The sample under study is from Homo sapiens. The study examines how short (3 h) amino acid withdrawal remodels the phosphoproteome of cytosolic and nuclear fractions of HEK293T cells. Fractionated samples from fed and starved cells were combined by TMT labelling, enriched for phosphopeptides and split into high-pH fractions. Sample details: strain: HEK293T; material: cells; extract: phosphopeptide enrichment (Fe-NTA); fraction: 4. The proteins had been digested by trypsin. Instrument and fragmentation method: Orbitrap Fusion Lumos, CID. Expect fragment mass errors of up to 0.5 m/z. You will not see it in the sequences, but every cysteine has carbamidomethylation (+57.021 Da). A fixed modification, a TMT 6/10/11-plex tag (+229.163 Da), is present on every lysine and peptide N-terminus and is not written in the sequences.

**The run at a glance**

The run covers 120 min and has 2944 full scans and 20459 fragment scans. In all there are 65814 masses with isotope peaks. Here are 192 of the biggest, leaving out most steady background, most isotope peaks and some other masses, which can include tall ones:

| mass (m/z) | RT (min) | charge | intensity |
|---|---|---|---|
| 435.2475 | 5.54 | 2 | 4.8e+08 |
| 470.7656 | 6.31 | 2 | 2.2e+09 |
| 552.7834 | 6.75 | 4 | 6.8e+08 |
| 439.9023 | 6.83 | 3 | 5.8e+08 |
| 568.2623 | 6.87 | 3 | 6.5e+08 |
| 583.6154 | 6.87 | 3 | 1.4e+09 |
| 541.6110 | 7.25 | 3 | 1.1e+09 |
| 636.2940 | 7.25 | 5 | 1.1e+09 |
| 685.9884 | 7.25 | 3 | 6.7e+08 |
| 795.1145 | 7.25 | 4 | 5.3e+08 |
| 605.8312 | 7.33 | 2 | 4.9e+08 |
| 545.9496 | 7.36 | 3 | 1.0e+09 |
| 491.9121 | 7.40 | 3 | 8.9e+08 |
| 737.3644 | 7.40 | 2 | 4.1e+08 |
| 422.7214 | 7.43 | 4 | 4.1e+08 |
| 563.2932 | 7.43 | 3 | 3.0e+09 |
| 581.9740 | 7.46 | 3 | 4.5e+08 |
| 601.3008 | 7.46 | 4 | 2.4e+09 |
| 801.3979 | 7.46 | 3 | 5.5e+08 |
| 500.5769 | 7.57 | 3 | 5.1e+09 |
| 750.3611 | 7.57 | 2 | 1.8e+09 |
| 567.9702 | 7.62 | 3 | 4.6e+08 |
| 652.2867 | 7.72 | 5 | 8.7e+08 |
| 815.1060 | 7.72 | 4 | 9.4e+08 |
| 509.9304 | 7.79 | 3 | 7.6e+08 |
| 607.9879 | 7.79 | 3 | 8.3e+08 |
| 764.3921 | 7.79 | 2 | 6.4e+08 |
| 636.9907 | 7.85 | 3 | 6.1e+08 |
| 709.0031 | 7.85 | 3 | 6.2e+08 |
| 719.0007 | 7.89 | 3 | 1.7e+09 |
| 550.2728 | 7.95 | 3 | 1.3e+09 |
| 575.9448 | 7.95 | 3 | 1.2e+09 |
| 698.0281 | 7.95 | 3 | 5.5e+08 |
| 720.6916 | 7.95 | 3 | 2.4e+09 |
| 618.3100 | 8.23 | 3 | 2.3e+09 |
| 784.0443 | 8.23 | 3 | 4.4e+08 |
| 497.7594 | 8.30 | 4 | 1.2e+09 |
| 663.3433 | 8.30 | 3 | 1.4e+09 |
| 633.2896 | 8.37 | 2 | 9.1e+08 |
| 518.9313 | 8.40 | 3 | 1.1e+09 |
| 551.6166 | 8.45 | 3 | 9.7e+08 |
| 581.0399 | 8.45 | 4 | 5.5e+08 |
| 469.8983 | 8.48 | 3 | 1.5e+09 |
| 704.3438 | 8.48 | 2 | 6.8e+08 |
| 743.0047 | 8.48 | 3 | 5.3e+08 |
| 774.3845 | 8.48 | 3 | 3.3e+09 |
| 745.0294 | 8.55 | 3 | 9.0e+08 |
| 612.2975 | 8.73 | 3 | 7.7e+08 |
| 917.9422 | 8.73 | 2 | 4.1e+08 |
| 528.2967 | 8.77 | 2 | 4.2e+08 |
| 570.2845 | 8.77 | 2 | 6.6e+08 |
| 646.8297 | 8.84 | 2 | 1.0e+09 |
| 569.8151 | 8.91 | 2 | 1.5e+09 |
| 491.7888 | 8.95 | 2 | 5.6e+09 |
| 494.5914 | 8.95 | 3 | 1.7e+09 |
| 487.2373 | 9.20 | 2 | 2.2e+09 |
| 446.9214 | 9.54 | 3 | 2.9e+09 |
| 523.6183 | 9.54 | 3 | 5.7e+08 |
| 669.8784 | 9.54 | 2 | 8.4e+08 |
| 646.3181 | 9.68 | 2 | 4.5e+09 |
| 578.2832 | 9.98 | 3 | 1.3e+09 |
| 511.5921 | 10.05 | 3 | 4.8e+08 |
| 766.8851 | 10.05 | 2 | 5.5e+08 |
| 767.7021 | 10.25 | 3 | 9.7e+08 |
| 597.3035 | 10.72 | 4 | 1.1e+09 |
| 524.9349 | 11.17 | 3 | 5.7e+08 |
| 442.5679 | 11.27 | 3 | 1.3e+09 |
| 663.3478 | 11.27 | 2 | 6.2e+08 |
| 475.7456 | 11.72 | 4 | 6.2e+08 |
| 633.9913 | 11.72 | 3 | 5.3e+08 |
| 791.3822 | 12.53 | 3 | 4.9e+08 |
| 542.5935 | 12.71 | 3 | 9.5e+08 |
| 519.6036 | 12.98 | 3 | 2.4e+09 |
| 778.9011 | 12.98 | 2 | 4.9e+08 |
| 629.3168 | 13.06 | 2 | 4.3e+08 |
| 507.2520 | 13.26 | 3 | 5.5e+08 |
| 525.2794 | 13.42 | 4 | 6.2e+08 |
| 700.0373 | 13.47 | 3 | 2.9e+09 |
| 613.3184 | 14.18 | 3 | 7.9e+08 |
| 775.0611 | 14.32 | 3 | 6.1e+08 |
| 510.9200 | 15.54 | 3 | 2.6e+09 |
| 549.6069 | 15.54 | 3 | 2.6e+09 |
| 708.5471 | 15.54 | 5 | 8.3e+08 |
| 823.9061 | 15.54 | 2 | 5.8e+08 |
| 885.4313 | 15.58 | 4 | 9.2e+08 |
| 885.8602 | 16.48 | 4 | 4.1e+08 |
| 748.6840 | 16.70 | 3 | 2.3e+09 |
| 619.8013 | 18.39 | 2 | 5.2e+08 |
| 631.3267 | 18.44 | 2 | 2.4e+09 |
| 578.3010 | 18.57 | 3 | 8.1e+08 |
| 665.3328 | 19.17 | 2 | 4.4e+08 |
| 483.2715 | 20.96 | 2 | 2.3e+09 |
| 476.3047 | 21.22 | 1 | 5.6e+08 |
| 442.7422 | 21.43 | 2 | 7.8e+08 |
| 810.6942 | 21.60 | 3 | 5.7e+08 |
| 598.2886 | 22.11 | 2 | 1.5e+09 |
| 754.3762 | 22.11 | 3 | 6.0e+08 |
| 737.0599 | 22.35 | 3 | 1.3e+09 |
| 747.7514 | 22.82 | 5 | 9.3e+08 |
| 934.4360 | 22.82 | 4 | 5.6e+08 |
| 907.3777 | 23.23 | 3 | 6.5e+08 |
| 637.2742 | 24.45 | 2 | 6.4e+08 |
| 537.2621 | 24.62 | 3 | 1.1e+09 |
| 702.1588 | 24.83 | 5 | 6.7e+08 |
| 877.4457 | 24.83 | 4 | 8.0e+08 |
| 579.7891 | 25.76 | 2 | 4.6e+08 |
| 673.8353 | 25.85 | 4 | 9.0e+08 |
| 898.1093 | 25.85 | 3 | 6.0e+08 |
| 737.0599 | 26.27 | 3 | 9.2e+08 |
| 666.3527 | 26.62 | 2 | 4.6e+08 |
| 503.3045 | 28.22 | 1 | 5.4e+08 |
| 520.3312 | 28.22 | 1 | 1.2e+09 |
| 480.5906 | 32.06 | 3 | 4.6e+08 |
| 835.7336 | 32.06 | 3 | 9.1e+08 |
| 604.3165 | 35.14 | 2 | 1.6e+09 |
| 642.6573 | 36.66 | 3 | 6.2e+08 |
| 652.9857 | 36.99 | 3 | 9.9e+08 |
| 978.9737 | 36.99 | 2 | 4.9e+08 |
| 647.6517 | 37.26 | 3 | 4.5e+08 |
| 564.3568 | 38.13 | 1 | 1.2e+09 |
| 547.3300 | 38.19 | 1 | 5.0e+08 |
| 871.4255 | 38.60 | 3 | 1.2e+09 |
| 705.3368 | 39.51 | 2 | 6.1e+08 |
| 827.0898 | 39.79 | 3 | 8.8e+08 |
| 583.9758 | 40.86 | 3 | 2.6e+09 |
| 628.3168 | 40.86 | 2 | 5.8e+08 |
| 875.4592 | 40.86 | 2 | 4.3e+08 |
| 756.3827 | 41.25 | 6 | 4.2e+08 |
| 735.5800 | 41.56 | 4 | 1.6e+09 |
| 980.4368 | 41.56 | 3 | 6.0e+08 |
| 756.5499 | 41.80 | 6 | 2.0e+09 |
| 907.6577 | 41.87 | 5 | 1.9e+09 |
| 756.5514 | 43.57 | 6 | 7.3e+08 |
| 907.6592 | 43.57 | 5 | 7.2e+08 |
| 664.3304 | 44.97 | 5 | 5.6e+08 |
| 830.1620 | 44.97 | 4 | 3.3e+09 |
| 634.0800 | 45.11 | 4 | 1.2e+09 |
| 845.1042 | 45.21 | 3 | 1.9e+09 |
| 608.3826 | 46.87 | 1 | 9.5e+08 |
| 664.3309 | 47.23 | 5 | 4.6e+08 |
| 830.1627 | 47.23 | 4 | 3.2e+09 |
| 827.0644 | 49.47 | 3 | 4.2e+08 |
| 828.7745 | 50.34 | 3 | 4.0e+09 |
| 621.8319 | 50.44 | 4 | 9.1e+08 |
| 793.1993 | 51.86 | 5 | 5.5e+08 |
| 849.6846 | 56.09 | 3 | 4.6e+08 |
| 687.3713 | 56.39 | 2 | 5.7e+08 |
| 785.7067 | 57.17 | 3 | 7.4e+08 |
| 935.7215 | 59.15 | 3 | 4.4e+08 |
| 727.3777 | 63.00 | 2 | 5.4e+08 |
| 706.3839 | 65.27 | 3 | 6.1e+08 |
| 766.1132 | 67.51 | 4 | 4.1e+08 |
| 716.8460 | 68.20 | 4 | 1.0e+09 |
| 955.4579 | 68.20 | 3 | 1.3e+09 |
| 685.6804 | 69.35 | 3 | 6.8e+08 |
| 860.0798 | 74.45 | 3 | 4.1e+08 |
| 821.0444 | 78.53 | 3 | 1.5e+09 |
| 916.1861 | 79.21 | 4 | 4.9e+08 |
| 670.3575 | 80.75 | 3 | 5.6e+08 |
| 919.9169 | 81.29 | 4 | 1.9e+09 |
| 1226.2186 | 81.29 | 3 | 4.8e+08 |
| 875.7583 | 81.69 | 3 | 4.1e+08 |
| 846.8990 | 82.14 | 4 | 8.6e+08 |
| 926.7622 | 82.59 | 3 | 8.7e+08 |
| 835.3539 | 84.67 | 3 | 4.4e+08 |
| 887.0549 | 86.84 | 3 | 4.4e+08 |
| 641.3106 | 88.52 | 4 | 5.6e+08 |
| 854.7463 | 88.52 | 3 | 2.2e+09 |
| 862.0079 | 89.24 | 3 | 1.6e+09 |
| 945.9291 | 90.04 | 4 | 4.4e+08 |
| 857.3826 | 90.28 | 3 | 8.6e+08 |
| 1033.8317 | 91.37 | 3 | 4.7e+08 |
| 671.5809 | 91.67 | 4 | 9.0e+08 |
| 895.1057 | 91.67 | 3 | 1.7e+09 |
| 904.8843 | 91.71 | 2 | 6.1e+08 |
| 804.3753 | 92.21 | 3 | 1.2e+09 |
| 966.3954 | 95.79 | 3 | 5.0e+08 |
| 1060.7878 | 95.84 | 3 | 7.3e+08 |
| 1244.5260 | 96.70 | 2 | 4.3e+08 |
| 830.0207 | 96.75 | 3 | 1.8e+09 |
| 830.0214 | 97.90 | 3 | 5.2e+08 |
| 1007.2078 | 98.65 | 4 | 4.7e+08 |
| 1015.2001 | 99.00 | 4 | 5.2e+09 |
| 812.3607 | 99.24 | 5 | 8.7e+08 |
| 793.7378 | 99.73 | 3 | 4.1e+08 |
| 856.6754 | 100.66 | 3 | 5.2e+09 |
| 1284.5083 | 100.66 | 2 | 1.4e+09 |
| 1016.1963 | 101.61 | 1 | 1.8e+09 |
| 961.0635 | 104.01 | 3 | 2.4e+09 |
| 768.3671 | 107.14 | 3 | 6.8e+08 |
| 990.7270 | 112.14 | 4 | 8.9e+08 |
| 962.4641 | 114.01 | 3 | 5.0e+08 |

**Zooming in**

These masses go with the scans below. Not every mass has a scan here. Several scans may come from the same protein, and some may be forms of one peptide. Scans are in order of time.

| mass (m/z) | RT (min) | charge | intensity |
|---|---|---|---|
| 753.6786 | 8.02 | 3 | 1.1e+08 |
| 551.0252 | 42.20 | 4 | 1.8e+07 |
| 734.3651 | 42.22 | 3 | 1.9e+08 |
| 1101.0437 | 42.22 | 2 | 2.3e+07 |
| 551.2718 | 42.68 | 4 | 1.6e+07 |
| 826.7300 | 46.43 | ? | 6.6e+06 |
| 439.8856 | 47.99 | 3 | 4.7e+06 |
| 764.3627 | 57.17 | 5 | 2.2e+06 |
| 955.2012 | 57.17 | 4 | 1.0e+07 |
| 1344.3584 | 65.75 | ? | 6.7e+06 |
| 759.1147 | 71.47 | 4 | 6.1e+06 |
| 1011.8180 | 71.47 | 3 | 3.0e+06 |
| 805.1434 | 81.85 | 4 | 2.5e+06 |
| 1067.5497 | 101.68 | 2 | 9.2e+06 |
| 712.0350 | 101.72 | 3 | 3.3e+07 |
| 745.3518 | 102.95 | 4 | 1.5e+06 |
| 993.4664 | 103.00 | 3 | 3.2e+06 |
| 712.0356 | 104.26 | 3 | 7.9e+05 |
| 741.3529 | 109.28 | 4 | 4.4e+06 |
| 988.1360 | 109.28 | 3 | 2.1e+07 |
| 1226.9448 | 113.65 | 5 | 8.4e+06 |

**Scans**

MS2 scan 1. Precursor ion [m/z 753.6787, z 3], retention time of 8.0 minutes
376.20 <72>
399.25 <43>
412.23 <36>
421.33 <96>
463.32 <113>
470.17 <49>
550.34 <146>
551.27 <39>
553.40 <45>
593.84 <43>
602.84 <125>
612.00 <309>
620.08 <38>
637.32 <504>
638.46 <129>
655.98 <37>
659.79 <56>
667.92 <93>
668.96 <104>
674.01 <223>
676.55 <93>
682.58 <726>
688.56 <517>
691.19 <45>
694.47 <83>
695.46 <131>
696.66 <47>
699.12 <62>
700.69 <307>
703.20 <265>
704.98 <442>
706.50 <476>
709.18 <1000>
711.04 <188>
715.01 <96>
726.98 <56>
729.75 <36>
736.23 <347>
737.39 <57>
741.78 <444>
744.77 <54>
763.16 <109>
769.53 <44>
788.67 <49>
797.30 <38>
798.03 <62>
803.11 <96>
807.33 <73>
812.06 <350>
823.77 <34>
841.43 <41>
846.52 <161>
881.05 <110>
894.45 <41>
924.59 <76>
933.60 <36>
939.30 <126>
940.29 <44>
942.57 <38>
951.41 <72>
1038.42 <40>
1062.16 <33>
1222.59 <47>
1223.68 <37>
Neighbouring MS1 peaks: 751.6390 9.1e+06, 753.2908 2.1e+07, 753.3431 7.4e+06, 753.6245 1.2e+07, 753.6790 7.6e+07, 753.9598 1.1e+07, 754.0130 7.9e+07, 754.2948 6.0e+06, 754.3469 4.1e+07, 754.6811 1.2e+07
Annotation: 376.20 = y1, 463.32 = y2, 550.34 = y3, 637.32 = y4, 736.23 = y5, 807.33 = y6, 894.45 = y7, 951.41 = y8, 1038.42 = y9, 1222.59 = y11, 612.00 = y11²⁺, 695.46 = y12²⁺, 726.98 = b11²⁺, 812.06 = b13²⁺, 942.57 = b16²⁺, 939.30 = b6-H3PO4, 763.16 = b13-H3PO4²⁺, 846.52 = b14-H2O²⁺, 803.11 = b13-H2O²⁺ or y14²⁺, 551.27 = y3+i, 638.46 = y4+i, 737.39 = y5+i, 940.29 = b6-H3PO4+i, 1223.68 = y11+i
Likeliest peptide: TS[Phospho]RDTS[Phospho]PSSGSAVSSSK
Confidence: 60%
Not ruled out: TSRDT[Phospho]S[Phospho]PSSGSAVSSSK (prob. 15%); T[Phospho]SRDTS[Phospho]PSSGSAVSSSK (prob. 15%)
Positional isomers that this scan does not fully resolve.

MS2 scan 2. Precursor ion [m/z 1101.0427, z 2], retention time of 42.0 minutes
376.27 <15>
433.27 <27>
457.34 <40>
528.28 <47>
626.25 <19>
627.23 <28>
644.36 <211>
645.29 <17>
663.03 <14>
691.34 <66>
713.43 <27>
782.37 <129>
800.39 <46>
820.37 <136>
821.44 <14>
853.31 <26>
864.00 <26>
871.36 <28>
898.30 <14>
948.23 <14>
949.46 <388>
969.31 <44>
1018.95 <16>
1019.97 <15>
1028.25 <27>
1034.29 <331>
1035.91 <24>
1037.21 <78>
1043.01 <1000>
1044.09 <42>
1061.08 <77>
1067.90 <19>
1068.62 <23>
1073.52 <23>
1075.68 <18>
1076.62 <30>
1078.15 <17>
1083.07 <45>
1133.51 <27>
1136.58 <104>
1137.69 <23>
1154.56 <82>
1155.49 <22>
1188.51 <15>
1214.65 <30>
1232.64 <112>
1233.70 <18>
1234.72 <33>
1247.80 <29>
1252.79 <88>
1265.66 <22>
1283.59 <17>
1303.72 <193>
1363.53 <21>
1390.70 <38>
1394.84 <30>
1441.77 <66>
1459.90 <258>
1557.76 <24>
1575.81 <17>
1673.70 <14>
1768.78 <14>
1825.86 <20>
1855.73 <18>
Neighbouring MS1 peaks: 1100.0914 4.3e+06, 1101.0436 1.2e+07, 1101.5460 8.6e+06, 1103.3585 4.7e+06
Annotation: 376.27 = y1, 433.27 = y2, 644.36 = y4, 969.31 = y7, 1068.62 = y8, 1252.79 = y10, 457.34 = b2, 528.28 = b3, 691.34 = b4, 820.37 = b5, 949.46 = b6, 1133.51 = b8, 1232.64 = b9, 1303.72 = b10, 1390.70 = b11, 1557.76 = b12, 1768.78 = b14, 1825.86 = b15, 713.43 = y5-H3PO4, 800.39 = y6-H3PO4, 871.36 = y7-H3PO4, 1154.56 = y10-H3PO4, 1234.72 = y10-H2O, 1283.59 = y11-H3PO4, 1363.53 = y11-H2O, 1575.81 = y13-H3PO4, 864.00 = y14-H2O²⁺, 1214.65 = b9-H2O, 1459.90 = b12-H3PO4, 645.29 = y4+i, 821.44 = b5+i, 1233.70 = b9+i
Likeliest peptide: VQAYEEPSVASS[Phospho]PNGK
Confidence: 98%

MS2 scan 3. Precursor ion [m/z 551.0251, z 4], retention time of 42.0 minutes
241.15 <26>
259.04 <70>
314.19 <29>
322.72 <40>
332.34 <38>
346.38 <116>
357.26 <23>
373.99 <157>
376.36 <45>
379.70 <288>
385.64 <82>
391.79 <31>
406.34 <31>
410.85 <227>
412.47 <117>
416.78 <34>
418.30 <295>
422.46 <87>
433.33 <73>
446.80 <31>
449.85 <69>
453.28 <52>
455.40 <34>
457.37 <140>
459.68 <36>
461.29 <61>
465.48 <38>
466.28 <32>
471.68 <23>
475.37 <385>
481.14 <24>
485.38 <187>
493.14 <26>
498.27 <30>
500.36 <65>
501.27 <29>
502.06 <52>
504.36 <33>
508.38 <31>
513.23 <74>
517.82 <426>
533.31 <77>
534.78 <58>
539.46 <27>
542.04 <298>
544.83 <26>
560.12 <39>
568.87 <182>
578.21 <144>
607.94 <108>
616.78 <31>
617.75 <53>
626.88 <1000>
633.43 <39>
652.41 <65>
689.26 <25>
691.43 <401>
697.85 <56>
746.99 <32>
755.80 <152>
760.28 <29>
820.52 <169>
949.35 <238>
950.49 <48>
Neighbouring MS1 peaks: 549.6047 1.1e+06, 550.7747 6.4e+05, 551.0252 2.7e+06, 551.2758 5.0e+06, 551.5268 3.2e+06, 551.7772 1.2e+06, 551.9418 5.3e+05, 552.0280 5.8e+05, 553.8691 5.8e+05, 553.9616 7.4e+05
Same neutral mass as scan 2, at another charge and at about the same time. Recurring here: that scan's b2, b5, y1 and y2.
Annotation: 376.36 = y1, 433.33 = y2, 485.38 = y7²⁺, 534.78 = y8²⁺, 626.88 = y10²⁺, 755.80 = y12²⁺, 457.37 = b2, 346.38 = b4²⁺, 820.52 = b5, 410.85 = b5²⁺, 475.37 = b6²⁺, 652.41 = b10²⁺, 357.26 = y5-H3PO4²⁺, 607.94 = b9-H2O²⁺, 500.36 = a3, 578.21 = y9²⁺ or y10-H3PO4²⁺, 691.43 = b4 or y11²⁺
Likeliest peptide: VQAYEEPSVASS[Phospho]PNGK
Confidence: 98%

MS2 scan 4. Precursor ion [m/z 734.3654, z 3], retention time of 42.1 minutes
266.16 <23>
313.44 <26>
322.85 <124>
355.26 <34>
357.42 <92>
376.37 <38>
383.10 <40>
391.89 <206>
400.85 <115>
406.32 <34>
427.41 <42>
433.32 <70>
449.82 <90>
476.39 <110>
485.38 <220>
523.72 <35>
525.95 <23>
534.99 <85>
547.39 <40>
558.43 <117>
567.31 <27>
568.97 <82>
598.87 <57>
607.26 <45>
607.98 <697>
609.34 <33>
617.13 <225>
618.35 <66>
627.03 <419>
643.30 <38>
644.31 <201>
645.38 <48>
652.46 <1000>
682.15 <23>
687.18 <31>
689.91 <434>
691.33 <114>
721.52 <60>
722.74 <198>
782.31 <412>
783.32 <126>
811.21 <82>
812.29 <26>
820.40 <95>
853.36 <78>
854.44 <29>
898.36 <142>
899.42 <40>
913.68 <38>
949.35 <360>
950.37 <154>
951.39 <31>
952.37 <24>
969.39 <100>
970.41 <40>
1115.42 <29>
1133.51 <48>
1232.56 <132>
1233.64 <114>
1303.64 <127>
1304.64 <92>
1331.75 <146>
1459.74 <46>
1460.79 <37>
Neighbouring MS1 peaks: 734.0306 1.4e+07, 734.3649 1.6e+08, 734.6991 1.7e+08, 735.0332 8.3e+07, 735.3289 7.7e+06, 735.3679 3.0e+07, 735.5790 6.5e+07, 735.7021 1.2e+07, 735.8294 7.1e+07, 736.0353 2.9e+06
Same neutral mass as scan 3, in a different charge state and at about the same time. Shared peaks include that scan's b5, b10²⁺, y2, y7²⁺, y8²⁺ and y10²⁺.
Annotation: 433.32 = y2, 547.39 = y3, 644.31 = y4, 322.85 = y4²⁺, 811.21 = y5, 406.32 = y5²⁺, 898.36 = y6, 449.82 = y6²⁺, 969.39 = y7, 485.38 = y7²⁺, 534.99 = y8²⁺, 627.03 = y10²⁺, 691.33 = b4, 820.40 = b5, 949.35 = b6, 1133.51 = b8, 567.31 = b8²⁺, 1232.56 = b9, 617.13 = b9²⁺, 1303.64 = b10, 652.46 = b10²⁺, 357.42 = y5-H3PO4²⁺, 400.85 = y6-H3PO4²⁺, 1115.42 = b8-H2O, 558.43 = b8-H2O²⁺, 607.98 = b9-H2O²⁺, 643.30 = b10-H2O²⁺, 1459.74 = b12-H3PO4, 645.38 = y4+i, 812.29 = y5+i, 899.42 = y6+i, 950.37 = b6+i, 1233.64 = b9+i, 1304.64 = b10+i, 1460.79 = b12-H3PO4+i
Likeliest peptide: VQAYEEPSVASS[Phospho]PNGK
Confidence: 99%

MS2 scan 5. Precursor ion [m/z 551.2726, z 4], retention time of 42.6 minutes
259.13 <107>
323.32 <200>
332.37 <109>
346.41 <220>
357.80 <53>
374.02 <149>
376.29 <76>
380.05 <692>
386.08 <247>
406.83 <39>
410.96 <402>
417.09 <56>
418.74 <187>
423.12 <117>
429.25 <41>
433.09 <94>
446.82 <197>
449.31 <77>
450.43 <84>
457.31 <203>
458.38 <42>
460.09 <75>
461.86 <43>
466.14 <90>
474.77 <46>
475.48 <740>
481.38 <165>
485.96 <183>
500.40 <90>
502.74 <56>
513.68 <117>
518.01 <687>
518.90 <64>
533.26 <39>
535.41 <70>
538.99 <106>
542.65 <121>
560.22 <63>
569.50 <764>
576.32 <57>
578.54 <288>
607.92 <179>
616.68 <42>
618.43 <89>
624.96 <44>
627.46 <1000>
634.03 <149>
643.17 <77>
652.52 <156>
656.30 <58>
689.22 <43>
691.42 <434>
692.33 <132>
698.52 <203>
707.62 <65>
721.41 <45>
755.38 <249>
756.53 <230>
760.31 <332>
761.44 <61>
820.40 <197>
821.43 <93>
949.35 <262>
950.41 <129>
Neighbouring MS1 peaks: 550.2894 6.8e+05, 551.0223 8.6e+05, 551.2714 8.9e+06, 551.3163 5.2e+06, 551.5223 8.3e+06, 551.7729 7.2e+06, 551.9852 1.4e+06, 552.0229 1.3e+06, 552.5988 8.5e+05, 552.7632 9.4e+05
Compared with scan 4, this peptide measures about 0.99 Da heavier. The peaks in common include scan 4's b4, b5, b6, b10²⁺, y2, y4²⁺, y8²⁺ and y10²⁺.
Annotation: 376.29 = y1, 433.09 = y2, 323.32 = y4²⁺, 450.43 = y6²⁺, 485.96 = y7²⁺, 535.41 = y8²⁺, 627.46 = y10²⁺, 457.31 = b2, 691.42 = b4, 820.40 = b5, 410.96 = b5²⁺, 949.35 = b6, 475.48 = b6²⁺, 652.52 = b10²⁺, 707.62 = y12-H3PO4²⁺, 607.92 = b9-H2O²⁺, 429.25 = a2, 500.40 = a3, 578.54 = y10-H3PO4²⁺ or y9²⁺, 458.38 = b2+i, 692.33 = b4+i, 821.43 = b5+i, 950.41 = b6+i
Likeliest peptide: VQAYEEPSVAS[Phospho]SPN[Deamidated]GK
Confidence: 60%

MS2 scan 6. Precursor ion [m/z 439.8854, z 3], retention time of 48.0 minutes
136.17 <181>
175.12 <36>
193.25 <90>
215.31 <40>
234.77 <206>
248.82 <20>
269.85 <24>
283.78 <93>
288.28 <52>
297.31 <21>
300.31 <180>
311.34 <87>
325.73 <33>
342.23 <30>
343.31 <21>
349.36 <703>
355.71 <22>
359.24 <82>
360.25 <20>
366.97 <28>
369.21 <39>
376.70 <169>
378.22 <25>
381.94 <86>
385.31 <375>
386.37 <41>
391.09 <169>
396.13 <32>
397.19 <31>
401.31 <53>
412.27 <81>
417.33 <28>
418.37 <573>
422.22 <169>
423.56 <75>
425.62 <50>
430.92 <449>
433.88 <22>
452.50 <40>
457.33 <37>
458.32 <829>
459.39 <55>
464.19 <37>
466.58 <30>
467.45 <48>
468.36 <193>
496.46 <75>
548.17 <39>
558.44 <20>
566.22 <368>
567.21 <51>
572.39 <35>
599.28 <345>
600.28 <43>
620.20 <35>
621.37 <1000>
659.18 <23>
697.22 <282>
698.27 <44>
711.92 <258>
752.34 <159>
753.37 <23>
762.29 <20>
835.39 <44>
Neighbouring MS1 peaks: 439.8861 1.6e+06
Annotation: 175.12 = y1, 288.28 = y2, 385.31 = y3, 193.25 = y3²⁺, 566.22 = y4, 283.78 = y4²⁺, 697.22 = y5, 349.36 = y5²⁺, 430.92 = y6²⁺, 359.24 = b1, 458.32 = b2, 621.37 = b3, 311.34 = b3²⁺, 752.34 = b4, 376.70 = b4²⁺, 572.39 = b7²⁺, 468.36 = y4-H3PO4, 234.77 = y4-H3PO4²⁺, 300.31 = y5-H3PO4²⁺, 381.94 = y6-H3PO4²⁺, 835.39 = b5-H3PO4, 418.37 = b5-H3PO4²⁺, 136.17 = immonium Y, 360.25 = b1+i, 386.37 = y3+i, 459.39 = b2+i, 567.21 = y4+i, 698.27 = y5+i, 753.37 = b4+i
Likeliest peptide: EVYMT[Phospho]PLR
Confidence: 99%

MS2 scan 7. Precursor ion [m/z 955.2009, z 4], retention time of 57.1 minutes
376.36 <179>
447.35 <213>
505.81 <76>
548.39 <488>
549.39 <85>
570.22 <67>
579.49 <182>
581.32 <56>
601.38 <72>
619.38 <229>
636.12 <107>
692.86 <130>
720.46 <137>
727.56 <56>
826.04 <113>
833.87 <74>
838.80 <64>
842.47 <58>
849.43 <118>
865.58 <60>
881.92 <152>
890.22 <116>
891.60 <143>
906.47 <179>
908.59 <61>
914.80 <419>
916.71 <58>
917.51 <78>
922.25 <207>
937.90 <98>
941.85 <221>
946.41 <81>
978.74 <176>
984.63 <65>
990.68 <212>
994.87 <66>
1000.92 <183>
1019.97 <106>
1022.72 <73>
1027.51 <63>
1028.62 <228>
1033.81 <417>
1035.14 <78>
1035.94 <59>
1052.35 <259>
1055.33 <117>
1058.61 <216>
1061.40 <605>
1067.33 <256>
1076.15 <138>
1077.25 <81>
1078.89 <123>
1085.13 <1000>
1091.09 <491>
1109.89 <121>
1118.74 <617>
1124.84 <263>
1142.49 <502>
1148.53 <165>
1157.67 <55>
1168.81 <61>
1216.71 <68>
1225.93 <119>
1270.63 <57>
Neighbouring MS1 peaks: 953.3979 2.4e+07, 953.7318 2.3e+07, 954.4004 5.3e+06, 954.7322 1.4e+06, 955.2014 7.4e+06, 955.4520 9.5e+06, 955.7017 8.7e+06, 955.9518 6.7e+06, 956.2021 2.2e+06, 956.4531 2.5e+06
Annotation: 376.36 = y1, 447.35 = y2, 548.39 = y3, 619.38 = y4, 720.46 = y5, 849.43 = y6, 826.04 = y11²⁺, 581.32 = b3, 1028.62 = b7, 1157.67 = b8, 579.49 = b8²⁺, 1270.63 = b9, 636.12 = b9²⁺, 692.86 = b10²⁺, 833.87 = b12²⁺, 891.60 = b13²⁺, 1019.97 = b15²⁺, 990.68 = b21³⁺, 1033.81 = b22³⁺, 1091.09 = b24³⁺, 1148.53 = b26³⁺, 601.38 = y4-H2O, 1168.81 = y17-H3PO4²⁺, 1225.93 = y18-H3PO4²⁺, 727.56 = b11-H3PO4²⁺, 838.80 = b18-H3PO4³⁺, 914.80 = b19³⁺ or b20-H3PO4³⁺, 549.39 = y3+i
Likeliest peptide: TLHCEGTEINS[Phospho]DDEQESKEVEETATAK
Confidence: 98%

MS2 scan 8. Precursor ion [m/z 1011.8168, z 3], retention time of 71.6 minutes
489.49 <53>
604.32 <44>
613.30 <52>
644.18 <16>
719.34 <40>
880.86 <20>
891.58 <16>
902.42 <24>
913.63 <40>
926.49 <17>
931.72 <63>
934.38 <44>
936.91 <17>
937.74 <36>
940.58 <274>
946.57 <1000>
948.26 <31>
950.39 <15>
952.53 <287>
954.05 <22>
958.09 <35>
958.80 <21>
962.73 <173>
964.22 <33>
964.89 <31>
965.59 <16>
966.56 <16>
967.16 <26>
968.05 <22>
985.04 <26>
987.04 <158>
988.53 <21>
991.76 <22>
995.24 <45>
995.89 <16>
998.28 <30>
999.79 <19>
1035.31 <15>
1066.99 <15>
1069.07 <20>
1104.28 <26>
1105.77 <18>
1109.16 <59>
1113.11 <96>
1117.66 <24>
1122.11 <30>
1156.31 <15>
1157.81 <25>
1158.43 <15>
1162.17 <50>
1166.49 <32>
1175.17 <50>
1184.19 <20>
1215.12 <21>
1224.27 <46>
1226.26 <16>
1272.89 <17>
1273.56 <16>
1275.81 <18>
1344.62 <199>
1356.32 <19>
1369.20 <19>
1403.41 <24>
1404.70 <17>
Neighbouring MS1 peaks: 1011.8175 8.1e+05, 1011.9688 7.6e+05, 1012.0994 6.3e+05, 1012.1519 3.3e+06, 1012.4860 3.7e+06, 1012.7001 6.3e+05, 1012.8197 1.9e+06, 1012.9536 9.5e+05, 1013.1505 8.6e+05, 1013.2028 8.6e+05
Annotation: 489.49 = y2, 604.32 = y3, 719.34 = y4, 987.04 = y16²⁺, 1162.17 = y19²⁺, 1344.62 = b10, 1113.11 = y19-H3PO4²⁺, 613.30 = b4-H3PO4, 946.57 = b6-H2O, 902.42 = b15-H3PO4²⁺, 1109.16 = b19-H3PO4²⁺, 1166.49 = b20-H3PO4²⁺, 1224.27 = b21-H3PO4²⁺
Likeliest peptide: RGTS[Phospho]PRPPEGGLGYS[Phospho]QLGDDDLK
Confidence: 75%
Not ruled out: RGTS[Phospho]PRPPEGGLGY[Phospho]SQLGDDDLK (prob. 10%); RGT[Phospho]SPRPPEGGLGYS[Phospho]QLGDDDLK (prob. 10%)
Positional isomers that this scan does not fully resolve.

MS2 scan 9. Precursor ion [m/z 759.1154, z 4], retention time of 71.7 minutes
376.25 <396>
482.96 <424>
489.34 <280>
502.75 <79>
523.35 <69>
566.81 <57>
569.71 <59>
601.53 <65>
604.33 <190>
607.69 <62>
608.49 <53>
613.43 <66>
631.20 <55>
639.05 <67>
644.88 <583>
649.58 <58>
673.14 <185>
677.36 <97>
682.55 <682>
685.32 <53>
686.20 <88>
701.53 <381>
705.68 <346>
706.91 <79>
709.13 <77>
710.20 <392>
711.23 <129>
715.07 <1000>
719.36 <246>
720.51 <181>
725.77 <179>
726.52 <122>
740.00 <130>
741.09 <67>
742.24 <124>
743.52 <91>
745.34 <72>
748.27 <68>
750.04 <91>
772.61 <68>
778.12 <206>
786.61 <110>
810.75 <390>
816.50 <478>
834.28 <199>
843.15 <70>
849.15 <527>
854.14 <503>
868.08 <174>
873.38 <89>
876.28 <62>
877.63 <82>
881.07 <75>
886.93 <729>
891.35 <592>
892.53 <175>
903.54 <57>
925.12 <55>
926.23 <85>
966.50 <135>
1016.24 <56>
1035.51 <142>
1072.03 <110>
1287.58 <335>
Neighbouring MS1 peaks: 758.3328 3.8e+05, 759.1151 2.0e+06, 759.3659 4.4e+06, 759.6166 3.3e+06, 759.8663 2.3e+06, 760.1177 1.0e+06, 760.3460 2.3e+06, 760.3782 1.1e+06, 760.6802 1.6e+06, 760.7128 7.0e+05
Annotation: 376.25 = y1, 489.34 = y2, 604.33 = y3, 719.36 = y4, 834.28 = y5, 891.35 = y6, 502.75 = y7²⁺, 566.81 = y8²⁺, 1035.51 = y17²⁺, 482.96 = b6²⁺, 1287.58 = b9, 701.53 = b11²⁺, 786.61 = b13²⁺, 868.08 = b14²⁺, 677.36 = b16³⁺, 1072.03 = b17²⁺, 715.07 = b17³⁺, 810.75 = b20³⁺, 849.15 = b21³⁺, 886.93 = b22³⁺, 873.38 = y6-H2O, 613.43 = b4-H3PO4, 966.50 = b16-H3PO4²⁺, 854.14 = b22-H3PO4³⁺, 892.53 = y6+i
Likeliest peptide: RGTS[Phospho]PRPPEGGLGYS[Phospho]QLGDDDLK
Confidence: 80%
Not ruled out: RGT[Phospho]SPRPPEGGLGYS[Phospho]QLGDDDLK (prob. 10%); RGTS[Phospho]PRPPEGGLGY[Phospho]SQLGDDDLK (prob. 5%)
Positional isomers that this scan does not fully resolve.

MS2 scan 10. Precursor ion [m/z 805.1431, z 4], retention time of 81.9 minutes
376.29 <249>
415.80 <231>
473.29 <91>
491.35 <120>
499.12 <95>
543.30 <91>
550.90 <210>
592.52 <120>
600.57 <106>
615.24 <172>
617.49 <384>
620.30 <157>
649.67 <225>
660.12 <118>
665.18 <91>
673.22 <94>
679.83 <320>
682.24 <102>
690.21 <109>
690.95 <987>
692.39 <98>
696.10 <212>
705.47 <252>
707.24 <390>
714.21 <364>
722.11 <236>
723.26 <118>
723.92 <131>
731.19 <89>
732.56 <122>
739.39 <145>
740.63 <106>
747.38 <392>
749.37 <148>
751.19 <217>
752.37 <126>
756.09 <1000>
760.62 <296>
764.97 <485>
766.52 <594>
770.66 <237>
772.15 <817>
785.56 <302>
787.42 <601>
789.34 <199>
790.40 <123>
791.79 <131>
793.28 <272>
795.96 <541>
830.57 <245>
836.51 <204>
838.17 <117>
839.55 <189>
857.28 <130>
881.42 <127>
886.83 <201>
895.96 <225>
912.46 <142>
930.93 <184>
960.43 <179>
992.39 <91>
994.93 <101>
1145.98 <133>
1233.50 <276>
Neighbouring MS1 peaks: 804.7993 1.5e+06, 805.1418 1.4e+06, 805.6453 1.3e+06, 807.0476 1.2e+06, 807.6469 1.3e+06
Annotation: 376.29 = y1, 830.57 = y3, 415.80 = y3²⁺, 592.52 = y6²⁺, 836.51 = y10²⁺, 994.93 = y13²⁺, 550.90 = b8²⁺, 679.83 = b10²⁺, 839.55 = b13²⁺, 895.96 = b14²⁺, 960.43 = b15²⁺, 787.42 = y10-H3PO4²⁺, 838.17 = y11-H3PO4²⁺, 764.97 = b12-H2O²⁺, 886.83 = y11²⁺ or b14-H2O²⁺, 1145.98 = y16²⁺ or b19-H3PO4²⁺
Likeliest peptide: DHFGLEGDEESTMLEDSVS[Phospho]PKK
Confidence: 90%
Not ruled out: DHFGLEGDEESTMLEDS[Phospho]VSPKK (prob. 5%)
Positional isomers that this scan does not fully resolve.

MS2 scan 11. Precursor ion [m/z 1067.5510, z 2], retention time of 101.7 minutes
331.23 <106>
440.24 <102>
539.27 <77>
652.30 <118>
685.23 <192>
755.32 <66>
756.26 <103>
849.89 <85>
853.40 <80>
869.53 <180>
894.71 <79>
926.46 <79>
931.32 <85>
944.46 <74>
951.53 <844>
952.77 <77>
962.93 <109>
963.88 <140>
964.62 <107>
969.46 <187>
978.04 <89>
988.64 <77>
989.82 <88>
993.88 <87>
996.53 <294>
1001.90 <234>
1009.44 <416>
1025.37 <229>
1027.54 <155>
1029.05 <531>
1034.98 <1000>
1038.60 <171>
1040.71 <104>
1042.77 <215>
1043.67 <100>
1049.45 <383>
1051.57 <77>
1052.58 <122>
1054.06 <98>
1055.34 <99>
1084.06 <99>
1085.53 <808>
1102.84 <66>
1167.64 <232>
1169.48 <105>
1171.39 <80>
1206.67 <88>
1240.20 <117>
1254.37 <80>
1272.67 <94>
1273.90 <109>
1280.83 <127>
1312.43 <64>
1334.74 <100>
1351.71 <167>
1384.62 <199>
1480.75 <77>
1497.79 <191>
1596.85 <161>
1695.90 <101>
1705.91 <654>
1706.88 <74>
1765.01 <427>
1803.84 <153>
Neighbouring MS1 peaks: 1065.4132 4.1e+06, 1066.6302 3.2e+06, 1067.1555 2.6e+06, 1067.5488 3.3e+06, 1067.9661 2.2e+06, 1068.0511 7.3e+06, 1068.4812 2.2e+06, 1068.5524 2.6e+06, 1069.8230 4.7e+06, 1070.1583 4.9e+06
Annotation: 1049.45 = y9, 1803.84 = y16, 331.23 = b1, 685.23 = b4, 756.26 = b5, 869.53 = b6, 1085.53 = b8, 1384.62 = b11, 1497.79 = b12, 1596.85 = b13, 1695.90 = b14, 440.24 = y4-H3PO4, 652.30 = y6-H3PO4, 951.53 = y9-H3PO4, 1167.64 = y11-H3PO4, 1280.83 = y12-H3PO4, 1351.71 = y13-H3PO4, 1705.91 = y16-H3PO4, 853.40 = y16-H3PO4²⁺, 1765.01 = b15-H3PO4
Likeliest peptide: TPQEAITDGLEIVVS[Phospho]PR
Confidence: 99%

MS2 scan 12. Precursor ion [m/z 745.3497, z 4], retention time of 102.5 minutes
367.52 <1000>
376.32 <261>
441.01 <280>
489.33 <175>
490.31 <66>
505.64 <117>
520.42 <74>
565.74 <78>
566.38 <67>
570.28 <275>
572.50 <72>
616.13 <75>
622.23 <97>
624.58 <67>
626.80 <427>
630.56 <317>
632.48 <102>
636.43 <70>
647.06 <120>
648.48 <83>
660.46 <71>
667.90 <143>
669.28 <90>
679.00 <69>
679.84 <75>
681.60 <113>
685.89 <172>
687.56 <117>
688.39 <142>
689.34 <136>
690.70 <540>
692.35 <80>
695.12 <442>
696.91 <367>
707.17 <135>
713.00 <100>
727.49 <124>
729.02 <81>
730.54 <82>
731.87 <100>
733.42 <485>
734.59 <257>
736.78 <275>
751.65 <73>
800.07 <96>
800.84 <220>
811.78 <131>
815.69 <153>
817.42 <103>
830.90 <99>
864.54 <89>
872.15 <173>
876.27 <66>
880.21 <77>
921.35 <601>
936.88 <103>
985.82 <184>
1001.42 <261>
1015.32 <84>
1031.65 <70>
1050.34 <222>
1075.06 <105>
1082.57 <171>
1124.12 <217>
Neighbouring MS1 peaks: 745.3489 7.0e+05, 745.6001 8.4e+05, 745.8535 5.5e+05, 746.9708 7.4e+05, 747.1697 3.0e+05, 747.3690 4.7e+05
Annotation: 376.32 = y1, 489.33 = y2, 636.43 = y3, 733.42 = y4, 367.52 = y4²⁺, 441.01 = y5²⁺, 626.80 = y8²⁺, 690.70 = y9²⁺, 811.78 = y11²⁺, 876.27 = y12²⁺, 688.39 = b4, 817.42 = b5, 864.54 = b12²⁺, 921.35 = b13²⁺, 1050.34 = b15²⁺, 695.12 = b10-H3PO4²⁺, 751.65 = b11-H3PO4²⁺, 815.69 = b12-H3PO4²⁺, 872.15 = b13-H3PO4²⁺, 660.46 = a4, 490.31 = y2+i, 734.59 = y4+i
Likeliest peptide: ELSEES[Phospho]EDEELQLEEFPM[Oxidation]LK
Confidence: 95%

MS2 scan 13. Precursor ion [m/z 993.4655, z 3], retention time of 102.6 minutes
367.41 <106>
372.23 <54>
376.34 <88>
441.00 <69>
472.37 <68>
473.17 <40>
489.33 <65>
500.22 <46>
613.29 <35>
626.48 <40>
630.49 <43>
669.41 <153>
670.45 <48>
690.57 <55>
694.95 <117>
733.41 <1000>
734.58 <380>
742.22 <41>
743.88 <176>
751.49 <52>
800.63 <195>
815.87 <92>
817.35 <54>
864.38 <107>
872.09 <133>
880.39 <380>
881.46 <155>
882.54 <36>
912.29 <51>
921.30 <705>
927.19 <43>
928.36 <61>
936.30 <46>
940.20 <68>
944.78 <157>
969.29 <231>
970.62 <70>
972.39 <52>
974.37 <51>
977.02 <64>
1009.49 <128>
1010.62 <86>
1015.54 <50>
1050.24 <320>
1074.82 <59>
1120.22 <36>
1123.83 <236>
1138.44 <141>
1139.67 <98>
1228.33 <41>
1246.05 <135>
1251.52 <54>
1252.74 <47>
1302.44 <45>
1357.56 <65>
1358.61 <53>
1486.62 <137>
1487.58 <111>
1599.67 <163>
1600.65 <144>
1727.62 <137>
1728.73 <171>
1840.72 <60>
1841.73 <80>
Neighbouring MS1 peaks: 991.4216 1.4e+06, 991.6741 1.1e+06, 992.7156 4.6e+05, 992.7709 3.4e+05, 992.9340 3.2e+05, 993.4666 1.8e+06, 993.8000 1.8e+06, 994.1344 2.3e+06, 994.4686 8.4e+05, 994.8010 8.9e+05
The same neutral mass as scan 12, at another charge and at about the same time. The peaks in common include that scan's b13²⁺, b15²⁺, y1, y2, y4, y4²⁺, y8²⁺ and y9²⁺.
Annotation: 376.34 = y1, 489.33 = y2, 733.41 = y4, 367.41 = y4²⁺, 880.39 = y5, 1009.49 = y6, 1138.44 = y7, 1251.52 = y8, 626.48 = y8²⁺, 690.57 = y9²⁺, 817.35 = b5, 1228.33 = b8, 1357.56 = b9, 1486.62 = b10, 743.88 = b10²⁺, 1599.67 = b11, 800.63 = b11²⁺, 1727.62 = b12, 864.38 = b12²⁺, 1840.72 = b13, 921.30 = b13²⁺, 1050.24 = b15²⁺, 1123.83 = b16²⁺, 1015.54 = b7-H3PO4, 694.95 = b10-H3PO4²⁺, 751.49 = b11-H3PO4²⁺, 815.87 = b12-H3PO4²⁺, 872.09 = b13-H3PO4²⁺, 936.30 = b14-H3PO4²⁺, 734.58 = y4+i, 881.46 = y5+i, 1010.62 = y6+i, 1358.61 = b9+i, 1487.58 = b10+i, 1600.65 = b11+i, 1728.73 = b12+i, 1841.73 = b13+i
Likeliest peptide: ELSEES[Phospho]EDEELQLEEFPM[Oxidation]LK
Confidence: 90%
Not ruled out: ELS[Phospho]EESEDEELQLEEFPM[Oxidation]LK (prob. 10%)
Positional isomers that this scan does not fully resolve.

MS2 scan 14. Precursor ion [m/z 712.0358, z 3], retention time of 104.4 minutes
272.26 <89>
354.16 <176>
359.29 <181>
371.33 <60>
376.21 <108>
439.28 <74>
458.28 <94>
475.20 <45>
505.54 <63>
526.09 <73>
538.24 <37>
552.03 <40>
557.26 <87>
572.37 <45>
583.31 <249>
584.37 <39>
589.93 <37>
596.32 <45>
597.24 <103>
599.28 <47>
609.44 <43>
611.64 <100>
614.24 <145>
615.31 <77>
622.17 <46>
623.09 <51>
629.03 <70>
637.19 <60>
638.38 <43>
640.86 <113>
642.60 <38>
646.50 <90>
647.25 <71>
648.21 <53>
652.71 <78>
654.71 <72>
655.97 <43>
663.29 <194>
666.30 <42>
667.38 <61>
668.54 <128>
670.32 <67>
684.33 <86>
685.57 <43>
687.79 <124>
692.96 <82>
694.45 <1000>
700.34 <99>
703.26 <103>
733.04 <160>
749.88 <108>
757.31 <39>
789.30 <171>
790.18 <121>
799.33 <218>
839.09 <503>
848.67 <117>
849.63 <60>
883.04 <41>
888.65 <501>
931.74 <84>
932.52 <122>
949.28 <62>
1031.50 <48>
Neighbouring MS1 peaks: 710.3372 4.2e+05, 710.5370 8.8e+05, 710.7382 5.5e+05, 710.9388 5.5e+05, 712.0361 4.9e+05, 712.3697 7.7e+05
Annotation: 272.26 = y2, 359.29 = y3, 458.28 = y4, 557.26 = y5, 670.32 = y6, 799.33 = y7, 749.88 = y14²⁺, 583.31 = b8²⁺, 611.64 = b9²⁺, 668.54 = b10²⁺, 733.04 = b11²⁺, 789.30 = b12²⁺, 839.09 = b13²⁺, 888.65 = b14²⁺, 538.24 = b3-H3PO4, 667.38 = b4-H3PO4, 684.33 = b11-H3PO4²⁺, 883.04 = b15-H3PO4²⁺
Likeliest peptide: T[Phospho]PQEAITDGLEIVVSPR
Confidence: 95%
Not ruled out: TPQEAIT[Phospho]DGLEIVVSPR (prob. 5%)
Positional isomers that this scan does not fully resolve.

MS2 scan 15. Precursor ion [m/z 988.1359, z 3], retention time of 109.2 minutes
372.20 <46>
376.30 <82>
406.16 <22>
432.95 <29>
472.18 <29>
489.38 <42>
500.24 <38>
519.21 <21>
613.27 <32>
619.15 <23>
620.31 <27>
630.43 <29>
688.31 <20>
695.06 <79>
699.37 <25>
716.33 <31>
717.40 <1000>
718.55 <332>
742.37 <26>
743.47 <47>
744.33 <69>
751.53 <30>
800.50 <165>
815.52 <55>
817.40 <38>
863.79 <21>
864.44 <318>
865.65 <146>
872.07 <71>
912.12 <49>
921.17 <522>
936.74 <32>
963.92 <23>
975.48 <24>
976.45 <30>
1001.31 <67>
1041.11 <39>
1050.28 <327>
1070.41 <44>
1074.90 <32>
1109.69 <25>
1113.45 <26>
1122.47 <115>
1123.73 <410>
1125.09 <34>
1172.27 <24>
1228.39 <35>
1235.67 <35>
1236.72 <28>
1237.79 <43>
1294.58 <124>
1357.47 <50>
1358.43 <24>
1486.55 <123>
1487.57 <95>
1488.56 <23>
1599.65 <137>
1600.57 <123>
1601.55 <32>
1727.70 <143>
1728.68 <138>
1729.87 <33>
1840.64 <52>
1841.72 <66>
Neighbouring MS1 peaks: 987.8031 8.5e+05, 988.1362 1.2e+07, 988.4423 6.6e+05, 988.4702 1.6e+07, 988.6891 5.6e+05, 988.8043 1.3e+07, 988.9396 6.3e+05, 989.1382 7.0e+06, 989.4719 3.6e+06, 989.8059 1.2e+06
Against scan 12, the neutral mass is about 15.98 Da lighter. Shared peaks include scan 12's b4, b5, b13²⁺, b15²⁺, y1 and y2. Shifted by that mass: scan 12's y3 to 620.31, y4 to 717.40.
Annotation: 376.30 = y1, 489.38 = y2, 620.31 = y3, 717.40 = y4, 864.44 = y5, 1122.47 = y7, 1235.67 = y8, 472.18 = b2, 688.31 = b4, 817.40 = b5, 1113.45 = b7, 1228.39 = b8, 1357.47 = b9, 1486.55 = b10, 1599.65 = b11, 800.50 = b11²⁺, 1727.70 = b12, 1840.64 = b13, 921.17 = b13²⁺, 1050.28 = b15²⁺, 1123.73 = b16²⁺, 699.37 = y4-H2O, 975.48 = y6-H2O, 751.53 = b11-H3PO4²⁺, 815.52 = b12-H3PO4²⁺, 872.07 = b13-H3PO4²⁺, 718.55 = y4+i, 1236.72 = y8+i, 1358.43 = b9+i, 1487.57 = b10+i, 1600.57 = b11+i, 1728.68 = b12+i, 1841.72 = b13+i
Likeliest peptide: ELSEES[Phospho]EDEELQLEEFPMLK
Confidence: 95%

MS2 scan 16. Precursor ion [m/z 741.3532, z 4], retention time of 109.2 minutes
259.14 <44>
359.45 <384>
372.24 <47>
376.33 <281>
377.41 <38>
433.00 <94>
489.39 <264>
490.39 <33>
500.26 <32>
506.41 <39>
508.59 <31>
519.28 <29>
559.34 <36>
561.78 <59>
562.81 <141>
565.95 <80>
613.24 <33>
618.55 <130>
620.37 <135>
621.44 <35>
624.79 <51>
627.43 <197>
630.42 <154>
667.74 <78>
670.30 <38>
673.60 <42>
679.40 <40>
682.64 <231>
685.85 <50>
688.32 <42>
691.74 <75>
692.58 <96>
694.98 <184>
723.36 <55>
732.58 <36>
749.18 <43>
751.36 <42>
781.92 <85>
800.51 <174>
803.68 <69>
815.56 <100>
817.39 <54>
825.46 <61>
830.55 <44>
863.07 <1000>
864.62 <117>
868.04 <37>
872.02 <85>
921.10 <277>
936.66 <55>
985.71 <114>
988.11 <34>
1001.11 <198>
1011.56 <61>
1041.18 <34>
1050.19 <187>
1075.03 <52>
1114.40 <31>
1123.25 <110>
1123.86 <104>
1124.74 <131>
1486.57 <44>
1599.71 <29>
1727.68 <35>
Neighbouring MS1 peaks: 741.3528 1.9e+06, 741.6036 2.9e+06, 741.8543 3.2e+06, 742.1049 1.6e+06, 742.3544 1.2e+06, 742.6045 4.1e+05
The same neutral mass as scan 15, in a different charge state and at about the same time. Shared peaks include that scan's b11²⁺, b12, b13²⁺, b15²⁺, b16²⁺, y1, y2 and y3.
Annotation: 376.33 = y1, 489.39 = y2, 620.37 = y3, 433.00 = y5²⁺, 561.78 = y7²⁺, 618.55 = y8²⁺, 682.64 = y9²⁺, 803.68 = y11²⁺, 868.04 = y12²⁺, 559.34 = b3, 688.32 = b4, 817.39 = b5, 1486.57 = b10, 1599.71 = b11, 800.51 = b11²⁺, 1727.68 = b12, 921.10 = b13²⁺, 985.71 = b14²⁺, 1050.19 = b15²⁺, 1123.86 = b16²⁺, 630.42 = b9-H3PO4²⁺, 694.98 = b10-H3PO4²⁺, 751.36 = b11-H3PO4²⁺, 815.56 = b12-H3PO4²⁺, 872.02 = b13-H3PO4²⁺, 936.66 = b14-H3PO4²⁺, 1001.11 = b15-H3PO4²⁺, 1041.18 = b15-H2O²⁺, 1123.25 = b17-H3PO4²⁺, 359.45 = b1 or y4²⁺, 864.62 = y5 or b12²⁺, 377.41 = y1+i, 490.39 = y2+i, 621.44 = y3+i
Likeliest peptide: ELSEES[Phospho]EDEELQLEEFPMLK
Confidence: 99%

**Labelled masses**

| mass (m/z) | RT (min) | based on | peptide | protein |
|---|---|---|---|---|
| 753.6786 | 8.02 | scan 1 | TS[Phospho]RDTS[Phospho]PSSGSAVSSSK (site uncertain) | PPHLN1 |
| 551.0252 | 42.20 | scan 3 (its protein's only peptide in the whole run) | VQAYEEPSVASS[Phospho]PNGK | POP1 (rests on one peptide) |
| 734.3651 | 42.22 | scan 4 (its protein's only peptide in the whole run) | VQAYEEPSVASS[Phospho]PNGK | POP1 (rests on one peptide) |
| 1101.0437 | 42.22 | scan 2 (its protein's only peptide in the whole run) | VQAYEEPSVASS[Phospho]PNGK | POP1 (rests on one peptide) |
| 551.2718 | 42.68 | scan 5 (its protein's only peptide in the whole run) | VQAYEEPSVAS[Phospho]SPN[Deamidated]GK (uncertain) | POP1, if the peptide is right (rests on one peptide) |
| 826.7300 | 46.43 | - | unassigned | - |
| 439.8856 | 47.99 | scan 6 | EVYMT[Phospho]PLR | NCAPG |
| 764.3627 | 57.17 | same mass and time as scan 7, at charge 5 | TLHCEGTEINS[Phospho]DDEQESKEVEETATAK | NCAPG |
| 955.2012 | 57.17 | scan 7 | TLHCEGTEINS[Phospho]DDEQESKEVEETATAK | NCAPG |
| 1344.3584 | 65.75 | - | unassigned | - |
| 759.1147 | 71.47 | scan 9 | RGTS[Phospho]PRPPEGGLGYS[Phospho]QLGDDDLK (site uncertain) | CDK11A (or a close relative) |
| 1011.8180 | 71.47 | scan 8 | RGTS[Phospho]PRPPEGGLGYS[Phospho]QLGDDDLK (site uncertain) | CDK11A (or a close relative) |
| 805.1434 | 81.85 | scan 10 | DHFGLEGDEESTMLEDSVS[Phospho]PKK (site uncertain) | TLN1 |
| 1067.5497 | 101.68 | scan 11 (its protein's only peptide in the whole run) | TPQEAITDGLEIVVS[Phospho]PR | RNF2 (rests on one peptide) |
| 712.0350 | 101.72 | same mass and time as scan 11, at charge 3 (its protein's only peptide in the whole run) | TPQEAITDGLEIVVS[Phospho]PR | RNF2 (rests on one peptide) |
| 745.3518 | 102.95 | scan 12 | ELSEES[Phospho]EDEELQLEEFPM[Oxidation]LK | DNAJC2 |
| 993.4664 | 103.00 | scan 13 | ELSEES[Phospho]EDEELQLEEFPM[Oxidation]LK (site uncertain) | DNAJC2 |
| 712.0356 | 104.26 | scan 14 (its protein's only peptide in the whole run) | T[Phospho]PQEAITDGLEIVVSPR (site uncertain) | RNF2 (rests on one peptide) |
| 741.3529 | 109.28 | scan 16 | ELSEES[Phospho]EDEELQLEEFPMLK | DNAJC2 |
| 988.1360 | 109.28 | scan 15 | ELSEES[Phospho]EDEELQLEEFPMLK | DNAJC2 |
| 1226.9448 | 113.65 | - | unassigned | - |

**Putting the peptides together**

- Scans 6 and 7: 2 peptides of Condensin complex subunit 3 (NCAPG, Q9BPX3). These scans cover residues 664-690 and 927-934 of its 1015 residues.